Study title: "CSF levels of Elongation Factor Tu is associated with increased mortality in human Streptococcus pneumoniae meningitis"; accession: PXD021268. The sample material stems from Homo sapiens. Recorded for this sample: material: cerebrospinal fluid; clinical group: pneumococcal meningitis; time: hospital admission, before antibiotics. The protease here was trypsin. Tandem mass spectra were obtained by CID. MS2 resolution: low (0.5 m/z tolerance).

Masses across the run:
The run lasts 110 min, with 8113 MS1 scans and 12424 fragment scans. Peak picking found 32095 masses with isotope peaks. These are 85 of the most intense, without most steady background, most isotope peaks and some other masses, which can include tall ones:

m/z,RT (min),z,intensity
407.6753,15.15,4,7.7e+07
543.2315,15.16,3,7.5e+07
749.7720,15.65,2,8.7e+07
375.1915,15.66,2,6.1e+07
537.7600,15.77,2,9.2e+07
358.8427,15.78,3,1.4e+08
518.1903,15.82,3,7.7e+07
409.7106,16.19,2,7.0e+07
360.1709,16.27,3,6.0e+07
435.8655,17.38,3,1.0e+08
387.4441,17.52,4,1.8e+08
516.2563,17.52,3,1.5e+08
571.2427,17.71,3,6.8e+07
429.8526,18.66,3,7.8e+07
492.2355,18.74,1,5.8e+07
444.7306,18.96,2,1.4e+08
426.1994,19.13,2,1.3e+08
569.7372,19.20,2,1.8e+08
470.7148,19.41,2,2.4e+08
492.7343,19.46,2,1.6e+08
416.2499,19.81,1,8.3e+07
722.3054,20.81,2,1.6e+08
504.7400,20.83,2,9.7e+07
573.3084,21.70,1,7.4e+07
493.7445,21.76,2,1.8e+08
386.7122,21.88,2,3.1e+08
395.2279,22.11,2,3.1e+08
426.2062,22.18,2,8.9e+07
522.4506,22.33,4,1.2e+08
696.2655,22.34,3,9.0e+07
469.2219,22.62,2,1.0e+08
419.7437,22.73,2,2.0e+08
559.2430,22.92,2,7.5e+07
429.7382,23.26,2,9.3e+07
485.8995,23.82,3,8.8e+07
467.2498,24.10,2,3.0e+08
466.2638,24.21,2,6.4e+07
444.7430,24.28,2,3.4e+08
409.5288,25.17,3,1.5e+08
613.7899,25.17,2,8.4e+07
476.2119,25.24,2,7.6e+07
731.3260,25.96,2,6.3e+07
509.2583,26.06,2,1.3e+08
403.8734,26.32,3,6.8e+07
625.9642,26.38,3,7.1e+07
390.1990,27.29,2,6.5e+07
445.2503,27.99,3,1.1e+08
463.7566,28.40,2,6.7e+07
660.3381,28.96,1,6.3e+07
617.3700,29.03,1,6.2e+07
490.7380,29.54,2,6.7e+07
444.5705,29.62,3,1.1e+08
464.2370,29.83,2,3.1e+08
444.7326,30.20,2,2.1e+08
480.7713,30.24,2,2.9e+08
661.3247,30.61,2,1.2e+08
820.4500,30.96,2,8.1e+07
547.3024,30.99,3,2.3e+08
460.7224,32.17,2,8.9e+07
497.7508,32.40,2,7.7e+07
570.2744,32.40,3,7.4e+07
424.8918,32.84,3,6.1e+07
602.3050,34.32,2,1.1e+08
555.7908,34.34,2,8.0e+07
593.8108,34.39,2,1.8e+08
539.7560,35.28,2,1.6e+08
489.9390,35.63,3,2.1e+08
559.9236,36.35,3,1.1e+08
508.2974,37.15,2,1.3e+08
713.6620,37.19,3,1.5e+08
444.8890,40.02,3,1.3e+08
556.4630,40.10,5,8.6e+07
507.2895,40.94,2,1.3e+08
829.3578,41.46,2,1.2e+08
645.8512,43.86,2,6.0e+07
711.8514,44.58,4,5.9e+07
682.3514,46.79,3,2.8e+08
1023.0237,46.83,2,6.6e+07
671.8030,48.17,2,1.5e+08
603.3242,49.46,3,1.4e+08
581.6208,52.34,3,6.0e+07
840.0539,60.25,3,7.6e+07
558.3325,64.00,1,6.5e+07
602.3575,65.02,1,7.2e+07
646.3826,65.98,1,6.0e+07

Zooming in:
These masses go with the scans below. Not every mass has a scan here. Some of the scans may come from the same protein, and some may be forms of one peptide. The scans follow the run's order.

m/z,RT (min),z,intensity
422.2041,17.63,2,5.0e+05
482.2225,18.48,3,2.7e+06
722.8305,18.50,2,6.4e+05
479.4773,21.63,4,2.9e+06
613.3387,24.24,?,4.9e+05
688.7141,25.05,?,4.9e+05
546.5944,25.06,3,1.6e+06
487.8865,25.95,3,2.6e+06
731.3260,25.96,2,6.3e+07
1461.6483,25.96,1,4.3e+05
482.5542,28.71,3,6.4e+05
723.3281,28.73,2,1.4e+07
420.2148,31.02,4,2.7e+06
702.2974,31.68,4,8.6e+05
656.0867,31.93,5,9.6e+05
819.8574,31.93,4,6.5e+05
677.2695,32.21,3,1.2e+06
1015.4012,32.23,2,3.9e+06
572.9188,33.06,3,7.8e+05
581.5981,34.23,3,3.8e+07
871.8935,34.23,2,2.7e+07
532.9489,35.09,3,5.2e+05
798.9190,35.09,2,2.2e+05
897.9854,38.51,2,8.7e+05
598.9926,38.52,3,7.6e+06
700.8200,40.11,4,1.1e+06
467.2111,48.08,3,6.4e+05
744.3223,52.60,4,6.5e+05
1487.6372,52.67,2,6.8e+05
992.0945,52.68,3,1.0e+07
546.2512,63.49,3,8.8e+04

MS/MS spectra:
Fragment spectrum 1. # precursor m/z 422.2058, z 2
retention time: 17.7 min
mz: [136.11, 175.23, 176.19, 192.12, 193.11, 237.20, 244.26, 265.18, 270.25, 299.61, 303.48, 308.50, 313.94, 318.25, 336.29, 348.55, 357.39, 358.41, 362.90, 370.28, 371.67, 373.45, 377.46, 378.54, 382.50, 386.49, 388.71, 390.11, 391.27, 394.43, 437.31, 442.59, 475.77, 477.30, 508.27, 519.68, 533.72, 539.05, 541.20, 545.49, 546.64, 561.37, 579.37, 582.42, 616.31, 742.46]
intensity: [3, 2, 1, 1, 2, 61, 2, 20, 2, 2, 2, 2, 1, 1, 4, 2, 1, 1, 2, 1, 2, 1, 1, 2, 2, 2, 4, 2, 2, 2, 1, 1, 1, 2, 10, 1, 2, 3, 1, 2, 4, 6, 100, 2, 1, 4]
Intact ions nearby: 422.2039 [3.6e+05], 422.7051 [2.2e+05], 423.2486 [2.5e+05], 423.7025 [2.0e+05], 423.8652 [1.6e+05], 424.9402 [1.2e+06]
What each peak is:
136.11	Imm-Y
237.20	a2
265.18	b2
336.29	b3
371.67	y6++
508.27	y4
561.37	y5-H2O
579.37	y5
742.46	y6
Match: TYATYPK 0.99
Protein: Complement factor B (CFB, P00751)

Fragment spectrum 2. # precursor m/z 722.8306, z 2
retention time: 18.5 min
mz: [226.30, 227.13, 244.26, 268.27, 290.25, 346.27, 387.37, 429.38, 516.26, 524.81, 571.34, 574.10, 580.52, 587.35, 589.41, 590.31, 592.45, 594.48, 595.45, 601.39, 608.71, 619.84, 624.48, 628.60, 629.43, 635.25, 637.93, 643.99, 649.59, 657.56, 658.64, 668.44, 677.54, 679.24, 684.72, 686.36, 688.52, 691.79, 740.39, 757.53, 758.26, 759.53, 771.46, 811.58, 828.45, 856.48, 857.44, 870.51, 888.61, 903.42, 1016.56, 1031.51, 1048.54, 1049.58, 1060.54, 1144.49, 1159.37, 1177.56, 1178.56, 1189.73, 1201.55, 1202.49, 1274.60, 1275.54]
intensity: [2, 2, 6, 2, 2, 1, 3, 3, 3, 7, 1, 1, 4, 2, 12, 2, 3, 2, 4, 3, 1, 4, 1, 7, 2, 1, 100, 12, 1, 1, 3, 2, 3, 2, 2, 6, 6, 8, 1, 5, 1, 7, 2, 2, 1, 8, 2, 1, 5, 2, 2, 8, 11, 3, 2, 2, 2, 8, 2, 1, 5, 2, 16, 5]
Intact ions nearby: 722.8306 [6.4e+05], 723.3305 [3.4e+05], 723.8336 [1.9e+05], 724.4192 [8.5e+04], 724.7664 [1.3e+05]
What each peak is:
244.26	y2
429.38	y4
524.81	y9++
589.41	y5
590.31	y5 isotope
601.39	b10++
637.93	y11++
686.36	b5
688.52	y6
757.53	b6
759.53	y7
856.48	b7
857.44	b7 isotope
888.61	y8
1016.56	b8
1031.51	y9-NH3
1048.54	y9
1049.58	y9 isotope
1177.56	y10
1178.56	y10 isotope
1201.55	b10
1202.49	b10 isotope
1274.60	y11
1275.54	y11 isotope
Match: (cam)-LPEC(cam)EAVC(cam)GKPK 0.85
Protein: Haptoglobin (HP, P00738) (or a close relative)

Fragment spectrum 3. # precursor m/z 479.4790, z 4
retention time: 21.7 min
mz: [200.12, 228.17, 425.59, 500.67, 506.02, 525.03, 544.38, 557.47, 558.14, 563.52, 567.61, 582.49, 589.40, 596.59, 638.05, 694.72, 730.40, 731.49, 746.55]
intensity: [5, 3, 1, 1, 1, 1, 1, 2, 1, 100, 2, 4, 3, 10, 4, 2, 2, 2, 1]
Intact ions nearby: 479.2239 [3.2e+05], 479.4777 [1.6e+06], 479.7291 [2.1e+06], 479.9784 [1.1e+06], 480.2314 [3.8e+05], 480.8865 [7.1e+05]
What each peak is:
200.12	a2
228.17	b2
563.52	y15+++
596.59	y16+++
638.05	y11++
Match: (cam)-AVGDKLPEC(cam)EAVC(cam)GKPK 0.60; else AVGD(cam)KLPEC(cam)EAVC(cam)GKPK 0.05
Protein: Haptoglobin (HP, P00738) (or a close relative), if the peptide is right

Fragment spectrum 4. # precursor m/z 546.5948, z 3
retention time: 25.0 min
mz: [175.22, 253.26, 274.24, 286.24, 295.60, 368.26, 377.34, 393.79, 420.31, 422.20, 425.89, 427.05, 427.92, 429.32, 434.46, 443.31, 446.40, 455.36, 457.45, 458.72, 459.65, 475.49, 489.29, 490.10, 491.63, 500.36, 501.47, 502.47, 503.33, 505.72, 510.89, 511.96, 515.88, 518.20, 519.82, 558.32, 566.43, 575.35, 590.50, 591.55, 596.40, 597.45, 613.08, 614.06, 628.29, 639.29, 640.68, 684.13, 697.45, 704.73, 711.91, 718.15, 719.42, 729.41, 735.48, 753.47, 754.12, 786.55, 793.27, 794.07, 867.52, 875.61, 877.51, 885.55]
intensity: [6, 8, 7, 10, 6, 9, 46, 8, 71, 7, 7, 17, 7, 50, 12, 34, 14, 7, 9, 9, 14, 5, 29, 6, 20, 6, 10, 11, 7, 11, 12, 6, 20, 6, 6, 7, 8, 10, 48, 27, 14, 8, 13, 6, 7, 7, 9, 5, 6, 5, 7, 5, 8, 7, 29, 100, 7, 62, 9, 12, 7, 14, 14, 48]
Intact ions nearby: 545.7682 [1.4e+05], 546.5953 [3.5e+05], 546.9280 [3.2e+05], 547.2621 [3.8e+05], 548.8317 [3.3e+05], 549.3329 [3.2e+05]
What each peak is:
377.34	y6++
393.79	b7++
427.05	y7++
434.46	b8-H2O++
443.31	b8++
455.36	y8++
489.29	y4
490.10	y4 isotope
515.88	b9-H2O++
566.43	b10-H2O++
575.35	b10++
590.50	y5
596.40	b5-H2O
729.41	b6
735.48	y6-H2O
753.47	y6
786.55	b7
867.52	b8-H2O
885.55	b8
Match: (cam)-LRTEGDGVYTLNDK 0.15; else LRTEGD(cam)GVYTLNDK 0.10; else LRTE(cam)GDGVYTLNDK 0.10
Protein: Haptoglobin (HP, P00738) (or a close relative), if the peptide is right

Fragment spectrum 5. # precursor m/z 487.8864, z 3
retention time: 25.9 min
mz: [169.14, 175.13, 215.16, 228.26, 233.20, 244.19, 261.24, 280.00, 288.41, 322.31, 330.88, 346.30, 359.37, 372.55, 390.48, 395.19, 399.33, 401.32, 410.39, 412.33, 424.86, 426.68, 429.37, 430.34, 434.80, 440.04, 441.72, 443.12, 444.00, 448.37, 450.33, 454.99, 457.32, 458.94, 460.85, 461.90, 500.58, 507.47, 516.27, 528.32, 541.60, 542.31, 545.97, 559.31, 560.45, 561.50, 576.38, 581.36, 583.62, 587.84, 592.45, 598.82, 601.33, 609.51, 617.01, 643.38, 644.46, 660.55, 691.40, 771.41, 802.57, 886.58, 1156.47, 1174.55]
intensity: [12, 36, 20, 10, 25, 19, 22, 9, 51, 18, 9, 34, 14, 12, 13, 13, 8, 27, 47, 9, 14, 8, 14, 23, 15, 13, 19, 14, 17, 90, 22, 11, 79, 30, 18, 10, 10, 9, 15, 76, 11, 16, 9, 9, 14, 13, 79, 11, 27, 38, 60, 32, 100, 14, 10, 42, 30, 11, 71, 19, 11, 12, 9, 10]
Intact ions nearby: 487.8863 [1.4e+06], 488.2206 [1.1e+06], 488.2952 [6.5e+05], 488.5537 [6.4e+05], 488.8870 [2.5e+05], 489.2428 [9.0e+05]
What each peak is:
175.13	y1
233.20	a2
261.24	b2
288.41	y2
322.31	b6++
346.30	y5++
410.39	y6++
429.37	a4
430.34	y3-H2O
434.80	b8-H2O++
444.00	b8++
448.37	y3
457.32	b4
458.94	y7-H2O++
528.32	b5
559.31	y4-NH3
576.38	y4
587.84	b10++
601.33	y10++
643.38	b6
691.40	y5
771.41	b7
886.58	b8
1174.55	b10
Match: M(ox)LPVADQDQC(cam)IR 0.99
Protein: Haptoglobin (HP, P00738)

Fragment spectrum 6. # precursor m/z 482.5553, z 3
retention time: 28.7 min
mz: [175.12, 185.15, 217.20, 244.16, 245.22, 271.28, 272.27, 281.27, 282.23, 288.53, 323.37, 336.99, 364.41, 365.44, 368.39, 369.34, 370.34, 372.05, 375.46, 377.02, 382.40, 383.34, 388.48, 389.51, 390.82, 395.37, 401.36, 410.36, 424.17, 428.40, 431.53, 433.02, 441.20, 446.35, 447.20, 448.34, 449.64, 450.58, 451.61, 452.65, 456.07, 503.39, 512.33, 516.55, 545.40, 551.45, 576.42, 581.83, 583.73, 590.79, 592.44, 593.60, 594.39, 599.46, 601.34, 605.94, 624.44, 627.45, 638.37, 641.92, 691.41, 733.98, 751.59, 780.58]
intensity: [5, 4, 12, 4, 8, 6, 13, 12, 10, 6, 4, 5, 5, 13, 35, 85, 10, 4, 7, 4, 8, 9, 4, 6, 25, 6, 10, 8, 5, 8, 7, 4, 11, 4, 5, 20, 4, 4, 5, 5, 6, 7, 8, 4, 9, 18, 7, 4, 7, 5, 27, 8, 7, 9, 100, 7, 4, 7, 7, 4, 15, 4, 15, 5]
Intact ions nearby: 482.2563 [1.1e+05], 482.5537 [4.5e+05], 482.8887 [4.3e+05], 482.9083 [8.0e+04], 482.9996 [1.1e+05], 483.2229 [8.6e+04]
Relative to scan 5, the neutral mass is about 15.99 Da lighter. Recurring here: scan 5's y1, y3, y4, y5, y6++ and y10++. Shifted by that mass: that scan's b2 to 245.22, b4 to 441.20, b5 to 512.33.
What each peak is:
175.12	y1
217.20	a2
245.22	b2
271.28	y2-NH3
369.34	b7-H2O++
401.36	y6-H2O++
410.36	y6++
441.20	b4
448.34	y3
503.39	y8++
512.33	b5
576.42	y4
592.44	y10-H2O++
601.34	y10++
691.41	y5
Match: MLPVADQDQC(cam)IR 0.99
Protein: Haptoglobin (HP, P00738)

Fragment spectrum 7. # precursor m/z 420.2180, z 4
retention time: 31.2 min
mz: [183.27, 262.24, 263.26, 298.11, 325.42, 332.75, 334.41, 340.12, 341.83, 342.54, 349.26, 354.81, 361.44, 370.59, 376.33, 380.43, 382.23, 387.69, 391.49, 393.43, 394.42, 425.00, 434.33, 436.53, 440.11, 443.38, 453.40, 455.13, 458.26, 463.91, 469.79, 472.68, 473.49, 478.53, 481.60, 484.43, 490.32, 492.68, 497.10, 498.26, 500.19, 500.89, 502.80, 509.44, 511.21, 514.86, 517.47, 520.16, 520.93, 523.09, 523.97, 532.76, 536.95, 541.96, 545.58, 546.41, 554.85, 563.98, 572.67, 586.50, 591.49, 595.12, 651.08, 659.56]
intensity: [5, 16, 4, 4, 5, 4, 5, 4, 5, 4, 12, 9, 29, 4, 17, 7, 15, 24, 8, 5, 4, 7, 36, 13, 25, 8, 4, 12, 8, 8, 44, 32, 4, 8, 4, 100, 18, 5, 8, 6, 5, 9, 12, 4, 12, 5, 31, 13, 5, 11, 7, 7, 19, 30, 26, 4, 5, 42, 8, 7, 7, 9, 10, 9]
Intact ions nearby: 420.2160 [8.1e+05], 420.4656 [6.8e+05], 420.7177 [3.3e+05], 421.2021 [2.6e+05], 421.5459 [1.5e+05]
What each peak is: none made
Match: unknown

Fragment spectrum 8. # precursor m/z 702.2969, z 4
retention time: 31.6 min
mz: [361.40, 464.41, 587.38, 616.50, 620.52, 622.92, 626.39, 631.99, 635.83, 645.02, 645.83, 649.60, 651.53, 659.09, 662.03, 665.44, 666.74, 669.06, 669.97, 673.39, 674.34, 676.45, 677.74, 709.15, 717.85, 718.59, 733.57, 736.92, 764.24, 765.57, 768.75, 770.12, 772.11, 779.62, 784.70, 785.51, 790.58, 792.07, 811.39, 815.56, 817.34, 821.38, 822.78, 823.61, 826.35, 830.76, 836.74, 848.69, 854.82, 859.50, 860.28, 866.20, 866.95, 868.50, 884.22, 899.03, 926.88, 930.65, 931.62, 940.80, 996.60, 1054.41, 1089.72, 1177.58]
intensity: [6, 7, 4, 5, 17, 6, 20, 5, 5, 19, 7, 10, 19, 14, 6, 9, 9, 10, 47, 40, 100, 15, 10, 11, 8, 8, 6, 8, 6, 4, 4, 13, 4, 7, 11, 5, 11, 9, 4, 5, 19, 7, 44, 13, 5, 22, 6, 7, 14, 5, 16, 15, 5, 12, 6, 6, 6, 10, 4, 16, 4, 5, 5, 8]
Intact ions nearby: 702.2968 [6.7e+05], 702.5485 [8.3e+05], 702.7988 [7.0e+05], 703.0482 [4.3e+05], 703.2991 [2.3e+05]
What each peak is:
464.41	y8++
626.39	y17+++
673.39	b18+++
677.74	b12-H2O++
717.85	y13++
790.58	y7
822.78	b22+++
830.76	y15++
866.20	y23+++
940.80	b17++
996.60	y18++
1089.72	y20++
Match: LPEC(cam)EADDGC(cam)PKPPEIAHGYVEHSV 0.99
Protein: Haptoglobin (HP, P00738)

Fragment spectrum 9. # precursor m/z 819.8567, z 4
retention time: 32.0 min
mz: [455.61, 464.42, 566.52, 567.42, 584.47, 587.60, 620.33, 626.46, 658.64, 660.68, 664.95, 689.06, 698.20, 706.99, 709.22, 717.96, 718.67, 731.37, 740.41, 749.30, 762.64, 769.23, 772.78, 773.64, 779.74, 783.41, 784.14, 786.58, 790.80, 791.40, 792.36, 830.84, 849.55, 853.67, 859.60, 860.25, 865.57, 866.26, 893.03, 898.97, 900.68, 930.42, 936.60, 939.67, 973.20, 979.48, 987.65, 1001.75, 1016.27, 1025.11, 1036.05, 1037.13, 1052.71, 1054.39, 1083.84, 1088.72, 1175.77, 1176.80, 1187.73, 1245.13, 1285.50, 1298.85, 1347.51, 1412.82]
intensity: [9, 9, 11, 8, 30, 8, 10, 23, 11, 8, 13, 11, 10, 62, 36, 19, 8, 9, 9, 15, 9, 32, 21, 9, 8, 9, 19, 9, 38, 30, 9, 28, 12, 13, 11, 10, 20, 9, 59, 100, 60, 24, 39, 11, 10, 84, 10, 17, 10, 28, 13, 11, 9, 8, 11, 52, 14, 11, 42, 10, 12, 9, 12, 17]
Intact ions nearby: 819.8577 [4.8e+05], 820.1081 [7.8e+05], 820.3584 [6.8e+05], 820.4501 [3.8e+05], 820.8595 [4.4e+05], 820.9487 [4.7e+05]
Relative to scan 8, this peptide measures about 470.24 Da heavier. Recurring here: scan 8's y8++, y13++, y15++, y17+++ and y23+++. Moved by the same mass, divided by the ion's charge: that scan's b17++ to 1175.77 (b22++ here).
What each peak is:
464.42	y8++
584.47	b6
626.46	y17+++
664.95	y18+++
717.96	y13++
830.84	y15++
866.26	y23+++
1025.11	b28+++
1054.39	y19++
1083.84	b20++
1175.77	b22++
1285.50	b12
1298.85	y23++
1347.51	y24++
Match: AVGDKLPEC(cam)EADDGC(cam)PKPPEIAHGYVEHSV 0.99
Protein: Haptoglobin (HP, P00738)

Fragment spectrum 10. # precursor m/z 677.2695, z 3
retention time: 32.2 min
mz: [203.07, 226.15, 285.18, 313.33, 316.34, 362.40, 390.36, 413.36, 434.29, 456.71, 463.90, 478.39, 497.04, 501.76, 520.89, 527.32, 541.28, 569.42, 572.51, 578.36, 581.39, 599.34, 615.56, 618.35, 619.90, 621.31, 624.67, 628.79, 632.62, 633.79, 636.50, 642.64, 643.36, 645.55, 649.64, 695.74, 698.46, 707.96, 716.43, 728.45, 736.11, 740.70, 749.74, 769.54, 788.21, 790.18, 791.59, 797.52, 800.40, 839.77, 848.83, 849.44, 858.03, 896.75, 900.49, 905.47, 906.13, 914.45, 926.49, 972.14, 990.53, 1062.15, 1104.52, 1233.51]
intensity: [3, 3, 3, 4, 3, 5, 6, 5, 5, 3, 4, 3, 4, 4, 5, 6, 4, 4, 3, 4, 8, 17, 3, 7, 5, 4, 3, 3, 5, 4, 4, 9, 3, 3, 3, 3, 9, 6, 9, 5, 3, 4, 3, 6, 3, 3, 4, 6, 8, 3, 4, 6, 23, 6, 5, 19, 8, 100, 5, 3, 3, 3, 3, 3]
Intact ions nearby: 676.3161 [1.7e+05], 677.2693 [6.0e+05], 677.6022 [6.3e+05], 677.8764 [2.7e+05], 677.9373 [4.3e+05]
What each peak is:
316.34	y3
413.36	y4-H2O
520.89	b9++
569.42	b5
578.36	b10++
581.39	y6-H2O
599.34	y6
698.46	b6
716.43	b12++
728.45	y7-H2O
797.52	b7
800.40	b14++
858.03	b15++
905.47	b16-H2O++
914.45	b16++
926.49	b8
972.14	y17++
990.53	y9
1104.52	y10
1233.51	y11
Match: SHC(cam)IAEVENDEM(ox)PADLPS 0.99
Protein: Albumin (ALB, P02768)

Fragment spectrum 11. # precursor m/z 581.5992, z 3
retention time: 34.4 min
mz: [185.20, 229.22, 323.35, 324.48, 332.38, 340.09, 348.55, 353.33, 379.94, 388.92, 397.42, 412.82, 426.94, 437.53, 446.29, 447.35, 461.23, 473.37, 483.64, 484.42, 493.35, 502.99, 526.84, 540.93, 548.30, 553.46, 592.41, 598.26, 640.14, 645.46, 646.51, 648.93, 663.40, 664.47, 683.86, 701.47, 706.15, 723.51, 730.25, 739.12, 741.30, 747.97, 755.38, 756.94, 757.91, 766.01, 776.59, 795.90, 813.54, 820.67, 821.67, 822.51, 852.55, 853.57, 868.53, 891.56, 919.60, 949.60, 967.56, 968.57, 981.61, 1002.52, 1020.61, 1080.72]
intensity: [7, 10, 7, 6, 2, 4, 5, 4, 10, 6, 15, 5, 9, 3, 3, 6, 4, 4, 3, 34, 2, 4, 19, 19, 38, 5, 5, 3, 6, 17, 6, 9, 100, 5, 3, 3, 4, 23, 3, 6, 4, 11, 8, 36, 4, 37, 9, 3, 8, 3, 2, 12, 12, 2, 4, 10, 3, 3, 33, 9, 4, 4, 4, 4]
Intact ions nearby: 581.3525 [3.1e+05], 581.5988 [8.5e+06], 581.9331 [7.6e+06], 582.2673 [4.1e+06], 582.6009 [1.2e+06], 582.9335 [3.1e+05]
What each peak is:
185.20	a2
379.94	y7-H2O++
388.92	y7++
426.94	b7++
446.29	y8++
447.35	y4
484.42	b8++
540.93	b9++
548.30	y5
592.41	b5
645.46	y6-H2O
646.51	y6-H2O isotope
648.93	b11++
663.40	y6
664.47	y6 isotope
701.47	y12++
723.51	b6
756.94	y13-H2O++
766.01	y13++
776.59	y7
822.51	y14++
852.55	b7
853.57	b7 isotope
891.56	y8
967.56	b8
968.57	b8 isotope
1002.52	y9-H2O
1020.61	y9
1080.72	b9
Match: VIEHIMEDLDTNADK 0.99
Protein: Protein S100-A9 (S100A9, P06702)

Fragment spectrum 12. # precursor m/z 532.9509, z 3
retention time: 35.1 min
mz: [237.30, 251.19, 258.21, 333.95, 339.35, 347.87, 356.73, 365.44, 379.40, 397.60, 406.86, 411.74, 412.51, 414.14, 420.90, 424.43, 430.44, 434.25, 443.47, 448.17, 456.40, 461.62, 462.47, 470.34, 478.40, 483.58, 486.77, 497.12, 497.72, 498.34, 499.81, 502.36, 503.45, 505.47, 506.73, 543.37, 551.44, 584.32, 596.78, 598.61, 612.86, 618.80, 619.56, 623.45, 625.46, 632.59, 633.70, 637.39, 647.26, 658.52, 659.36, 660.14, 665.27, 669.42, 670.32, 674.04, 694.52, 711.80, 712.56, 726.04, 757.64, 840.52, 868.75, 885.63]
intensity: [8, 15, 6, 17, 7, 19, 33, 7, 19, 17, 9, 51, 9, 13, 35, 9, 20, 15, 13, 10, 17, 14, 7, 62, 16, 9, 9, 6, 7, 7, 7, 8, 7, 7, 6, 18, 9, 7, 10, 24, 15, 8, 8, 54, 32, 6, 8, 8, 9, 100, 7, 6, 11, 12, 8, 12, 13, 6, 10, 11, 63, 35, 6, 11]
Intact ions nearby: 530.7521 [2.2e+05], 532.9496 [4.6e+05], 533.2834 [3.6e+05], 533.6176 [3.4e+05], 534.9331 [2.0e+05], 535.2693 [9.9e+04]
What each peak is:
251.19	b2
356.73	b6++
379.40	y7++
420.90	b7++
430.44	y4
443.47	y8++
470.34	b8++
486.77	y9++
543.37	y5
584.32	b10++
612.86	b11++
625.46	b5 or y11++
658.52	y6
659.36	y6 isotope
669.42	b12++
674.04	y12++
694.52	b6-H2O
712.56	b6
726.04	b13++
757.64	y7
840.52	b7
885.63	y8
Match: LHPNYSQVDIGLIK 0.99
Protein: Haptoglobin (HP, P00738)

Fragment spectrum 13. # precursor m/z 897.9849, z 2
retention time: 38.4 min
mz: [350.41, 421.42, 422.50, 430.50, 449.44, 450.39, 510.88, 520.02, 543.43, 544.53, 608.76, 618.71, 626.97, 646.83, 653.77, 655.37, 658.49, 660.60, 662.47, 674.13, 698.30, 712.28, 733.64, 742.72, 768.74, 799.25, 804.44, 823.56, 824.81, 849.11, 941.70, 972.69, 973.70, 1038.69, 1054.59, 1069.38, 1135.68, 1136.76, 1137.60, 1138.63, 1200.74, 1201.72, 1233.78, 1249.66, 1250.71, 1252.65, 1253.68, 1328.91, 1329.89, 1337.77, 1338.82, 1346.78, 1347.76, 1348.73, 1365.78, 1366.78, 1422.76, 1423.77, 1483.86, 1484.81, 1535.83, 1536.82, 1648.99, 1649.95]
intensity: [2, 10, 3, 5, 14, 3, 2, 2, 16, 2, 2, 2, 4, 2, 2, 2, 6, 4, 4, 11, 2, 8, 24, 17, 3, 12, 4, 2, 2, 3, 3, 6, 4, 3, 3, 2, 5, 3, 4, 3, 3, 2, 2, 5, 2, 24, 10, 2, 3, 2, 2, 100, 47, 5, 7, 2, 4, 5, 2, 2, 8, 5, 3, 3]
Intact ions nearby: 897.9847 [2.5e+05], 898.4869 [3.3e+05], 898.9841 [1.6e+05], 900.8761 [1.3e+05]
Relative to scan 12, the neutral mass is about 198.12 Da heavier. Recurring here: that scan's y5, y6 and y12++. Shifted by that mass: that scan's b2 to 449.44 (b4 here), b7 to 1038.69 (b9 here).
What each peak is:
421.42	a4
449.44	b4
450.39	b4 isotope
543.43	y5
544.53	y5 isotope
658.49	y6
674.13	y12++
733.64	y13-H2O++
742.72	y13++
799.25	y14++
823.56	b7
972.69	y9
973.70	y9 isotope
1038.69	b9
1135.68	y10
1136.76	y10 isotope
1137.60	b10
1138.63	b10 isotope
1249.66	y11
1250.71	y11 isotope
1252.65	b11
1253.68	b11 isotope
1337.77	a12
1346.78	y12
1347.76	y12 isotope
1365.78	b12
1366.78	b12 isotope
1422.76	b13
1483.86	y13
1484.81	y13 isotope
1535.83	b14
1536.82	b14 isotope
1648.99	b15
1649.95	b15 isotope
Match: VVLHPNYSQVDIGLIK 0.99
Protein: Haptoglobin (HP, P00738)

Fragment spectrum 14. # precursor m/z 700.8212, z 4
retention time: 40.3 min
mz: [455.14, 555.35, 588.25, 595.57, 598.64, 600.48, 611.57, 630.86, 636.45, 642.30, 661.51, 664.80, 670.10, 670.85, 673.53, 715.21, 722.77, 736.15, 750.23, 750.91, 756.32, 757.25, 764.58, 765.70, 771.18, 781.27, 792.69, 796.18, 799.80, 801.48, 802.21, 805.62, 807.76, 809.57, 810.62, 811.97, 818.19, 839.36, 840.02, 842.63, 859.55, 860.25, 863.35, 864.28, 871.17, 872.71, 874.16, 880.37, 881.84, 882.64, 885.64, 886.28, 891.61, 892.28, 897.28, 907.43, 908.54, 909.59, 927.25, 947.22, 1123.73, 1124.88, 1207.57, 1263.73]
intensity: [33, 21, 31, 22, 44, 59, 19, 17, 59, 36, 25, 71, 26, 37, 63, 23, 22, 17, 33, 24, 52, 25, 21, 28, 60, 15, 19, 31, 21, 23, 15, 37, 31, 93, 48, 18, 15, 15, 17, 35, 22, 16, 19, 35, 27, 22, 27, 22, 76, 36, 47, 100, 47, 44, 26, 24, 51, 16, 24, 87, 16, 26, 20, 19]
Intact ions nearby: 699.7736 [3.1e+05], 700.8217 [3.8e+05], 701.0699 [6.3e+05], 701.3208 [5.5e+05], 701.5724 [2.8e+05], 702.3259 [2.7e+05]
What each peak is: none made
Match: not identified

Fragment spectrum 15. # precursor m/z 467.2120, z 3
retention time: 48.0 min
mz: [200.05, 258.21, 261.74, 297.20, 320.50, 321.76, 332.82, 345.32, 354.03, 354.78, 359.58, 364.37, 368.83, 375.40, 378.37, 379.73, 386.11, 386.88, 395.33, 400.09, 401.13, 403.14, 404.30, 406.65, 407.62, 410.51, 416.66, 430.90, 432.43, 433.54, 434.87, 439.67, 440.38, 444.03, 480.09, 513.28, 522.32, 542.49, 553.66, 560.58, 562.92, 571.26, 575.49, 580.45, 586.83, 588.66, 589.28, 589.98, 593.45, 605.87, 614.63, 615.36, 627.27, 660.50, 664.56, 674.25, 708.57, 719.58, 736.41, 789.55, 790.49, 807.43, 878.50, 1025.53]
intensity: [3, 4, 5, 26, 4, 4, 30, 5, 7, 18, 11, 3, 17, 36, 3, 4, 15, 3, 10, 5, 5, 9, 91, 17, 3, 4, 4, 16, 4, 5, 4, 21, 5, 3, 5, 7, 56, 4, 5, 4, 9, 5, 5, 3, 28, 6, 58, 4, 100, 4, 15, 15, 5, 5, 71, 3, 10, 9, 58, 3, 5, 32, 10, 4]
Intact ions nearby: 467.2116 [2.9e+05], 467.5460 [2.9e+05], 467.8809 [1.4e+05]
What each peak is:
258.21	y2-H2O
297.20	y5++
332.82	y6++
368.83	b6++
375.40	y3
395.33	b7-H2O++
404.30	b7++
406.65	y7++
430.90	b8-H2O++
439.67	b8++
522.32	y4
562.92	b10++
571.26	b5-H2O
575.49	y5-H2O
586.83	y10++
589.28	b5
593.45	y5
664.56	y6
736.41	b6
807.43	b7
878.50	b8
1025.53	b9
Match: (cam)-AVMDDFAAFVEK 0.65; else AVMDD(cam)FAAFVEK 0.05
Protein: Albumin (ALB, P02768), if the peptide is right

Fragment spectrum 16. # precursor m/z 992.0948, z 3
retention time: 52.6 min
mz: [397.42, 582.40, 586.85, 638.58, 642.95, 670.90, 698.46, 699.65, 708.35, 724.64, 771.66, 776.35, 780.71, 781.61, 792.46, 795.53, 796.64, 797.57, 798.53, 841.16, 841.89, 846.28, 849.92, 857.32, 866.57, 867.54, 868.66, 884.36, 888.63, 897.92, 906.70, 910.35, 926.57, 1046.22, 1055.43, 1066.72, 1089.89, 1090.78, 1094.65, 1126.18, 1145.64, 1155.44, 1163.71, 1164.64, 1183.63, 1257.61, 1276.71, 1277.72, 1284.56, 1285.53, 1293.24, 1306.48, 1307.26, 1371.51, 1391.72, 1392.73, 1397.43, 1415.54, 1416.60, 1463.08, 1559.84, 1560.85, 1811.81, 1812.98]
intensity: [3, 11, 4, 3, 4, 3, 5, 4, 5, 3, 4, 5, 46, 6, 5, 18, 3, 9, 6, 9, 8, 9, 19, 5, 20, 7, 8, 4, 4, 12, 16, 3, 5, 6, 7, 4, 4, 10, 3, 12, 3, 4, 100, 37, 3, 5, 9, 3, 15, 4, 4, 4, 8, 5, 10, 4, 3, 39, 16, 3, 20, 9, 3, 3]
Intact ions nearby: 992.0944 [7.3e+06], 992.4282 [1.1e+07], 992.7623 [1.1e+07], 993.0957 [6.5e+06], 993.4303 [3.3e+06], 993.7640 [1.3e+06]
Relative to scan 10, this peptide measures about 944.48 Da heavier. Shared peaks include scan 10's b6, b7 and b8.
What each peak is:
582.40	y11++
642.95	b11++
698.46	b6
708.35	b12++
780.71	y15++
792.46	b14++
795.53	y7
796.64	y7 isotope
797.57	b7
841.16	b15-H2O++
846.28	y16++
849.92	b15++
866.57	y8
867.54	y8 isotope
906.70	b16++
910.35	y17++
926.57	b8
1066.72	y10
1089.89	y20++
1090.78	b20++
1126.18	b21++
1145.64	y11-H2O
1155.44	b10
1163.71	y11
1164.64	y11 isotope
1183.63	b22++
1276.71	y12
1277.72	y12 isotope
1284.56	b11
1285.53	b11 isotope
1391.72	y13
1392.73	y13 isotope
1415.54	b12
1416.60	b12 isotope
1559.84	y15
1560.85	y15 isotope
1811.81	b16
1812.98	b16 isotope
Match: SHC(cam)IAEVENDEMPADLPSLAADFVESK 0.99
Protein: Albumin (ALB, P02768)

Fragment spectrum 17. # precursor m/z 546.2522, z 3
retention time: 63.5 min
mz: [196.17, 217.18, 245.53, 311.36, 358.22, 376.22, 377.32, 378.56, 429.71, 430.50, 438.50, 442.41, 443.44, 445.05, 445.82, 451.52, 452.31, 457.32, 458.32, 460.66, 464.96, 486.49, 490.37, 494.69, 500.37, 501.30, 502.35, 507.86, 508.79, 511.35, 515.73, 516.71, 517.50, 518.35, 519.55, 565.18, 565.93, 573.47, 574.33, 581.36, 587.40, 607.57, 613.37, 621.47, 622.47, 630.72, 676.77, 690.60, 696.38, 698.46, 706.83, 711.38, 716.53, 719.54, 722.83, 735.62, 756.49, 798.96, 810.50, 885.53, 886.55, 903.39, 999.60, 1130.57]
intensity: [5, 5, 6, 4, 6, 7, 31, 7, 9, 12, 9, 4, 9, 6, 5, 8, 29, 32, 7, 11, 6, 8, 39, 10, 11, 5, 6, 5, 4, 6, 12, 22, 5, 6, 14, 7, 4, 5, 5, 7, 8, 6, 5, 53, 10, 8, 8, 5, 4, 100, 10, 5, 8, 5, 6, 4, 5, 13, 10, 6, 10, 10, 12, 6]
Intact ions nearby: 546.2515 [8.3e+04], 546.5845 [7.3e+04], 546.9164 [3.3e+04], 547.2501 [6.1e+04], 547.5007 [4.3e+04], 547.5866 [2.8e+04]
What each peak is: none made
Match: unidentified

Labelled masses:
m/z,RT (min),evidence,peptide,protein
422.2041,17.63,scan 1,TYATYPK,CFB
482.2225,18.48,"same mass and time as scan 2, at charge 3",(cam)-LPEC(cam)EAVC(cam)GKPK,HP (or a close relative)
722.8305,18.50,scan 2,(cam)-LPEC(cam)EAVC(cam)GKPK,HP (or a close relative)
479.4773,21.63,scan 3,(cam)-AVGDKLPEC(cam)EAVC(cam)GKPK (uncertain),"HP (or a close relative), if the peptide is right"
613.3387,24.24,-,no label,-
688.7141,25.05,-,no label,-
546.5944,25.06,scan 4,(cam)-LRTEGDGVYTLNDK (only a guess),"HP (or a close relative), if the peptide is right"
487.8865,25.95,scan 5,M(ox)LPVADQDQC(cam)IR,HP
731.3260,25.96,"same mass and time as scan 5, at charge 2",M(ox)LPVADQDQC(cam)IR,HP
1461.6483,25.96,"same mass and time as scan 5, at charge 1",M(ox)LPVADQDQC(cam)IR,HP
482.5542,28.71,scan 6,MLPVADQDQC(cam)IR,HP
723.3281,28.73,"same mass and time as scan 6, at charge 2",MLPVADQDQC(cam)IR,HP
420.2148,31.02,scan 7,no label,-
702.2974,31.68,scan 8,LPEC(cam)EADDGC(cam)PKPPEIAHGYVEHSV,HP
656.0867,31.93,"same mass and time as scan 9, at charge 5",AVGDKLPEC(cam)EADDGC(cam)PKPPEIAHGYVEHSV,HP
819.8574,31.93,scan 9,AVGDKLPEC(cam)EADDGC(cam)PKPPEIAHGYVEHSV,HP
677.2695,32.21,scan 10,SHC(cam)IAEVENDEM(ox)PADLPS,ALB
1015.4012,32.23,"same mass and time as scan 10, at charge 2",SHC(cam)IAEVENDEM(ox)PADLPS,ALB
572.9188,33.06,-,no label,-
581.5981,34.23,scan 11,VIEHIMEDLDTNADK,S100A9
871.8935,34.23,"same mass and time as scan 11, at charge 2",VIEHIMEDLDTNADK,S100A9
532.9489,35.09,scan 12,LHPNYSQVDIGLIK,HP
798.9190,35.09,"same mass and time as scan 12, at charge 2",LHPNYSQVDIGLIK,HP
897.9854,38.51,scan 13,VVLHPNYSQVDIGLIK,HP
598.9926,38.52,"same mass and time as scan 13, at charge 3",VVLHPNYSQVDIGLIK,HP
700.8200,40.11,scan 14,no label,-
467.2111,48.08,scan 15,(cam)-AVMDDFAAFVEK (uncertain),"ALB, if the peptide is right"
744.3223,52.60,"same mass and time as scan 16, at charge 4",SHC(cam)IAEVENDEMPADLPSLAADFVESK,ALB
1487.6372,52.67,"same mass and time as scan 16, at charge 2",SHC(cam)IAEVENDEMPADLPSLAADFVESK,ALB
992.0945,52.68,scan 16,SHC(cam)IAEVENDEMPADLPSLAADFVESK,ALB
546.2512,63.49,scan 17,no label,-

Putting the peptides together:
- Scans 2, 5, 6, 8, 9, 12 and 13: 6 peptides of Haptoglobin (HP, P00738). These scans cover residues 78-107, 142-153, 236-251 and 300-311 of its 406 residues. 1 of the peptides could also come from a close relative. Scans 3 and 4 may belong here too.
- Scans 10 and 16: 2 peptides of Albumin (ALB, P02768). These scans cover residues 311-337 of its 609 residues. Scan 15 may belong here too.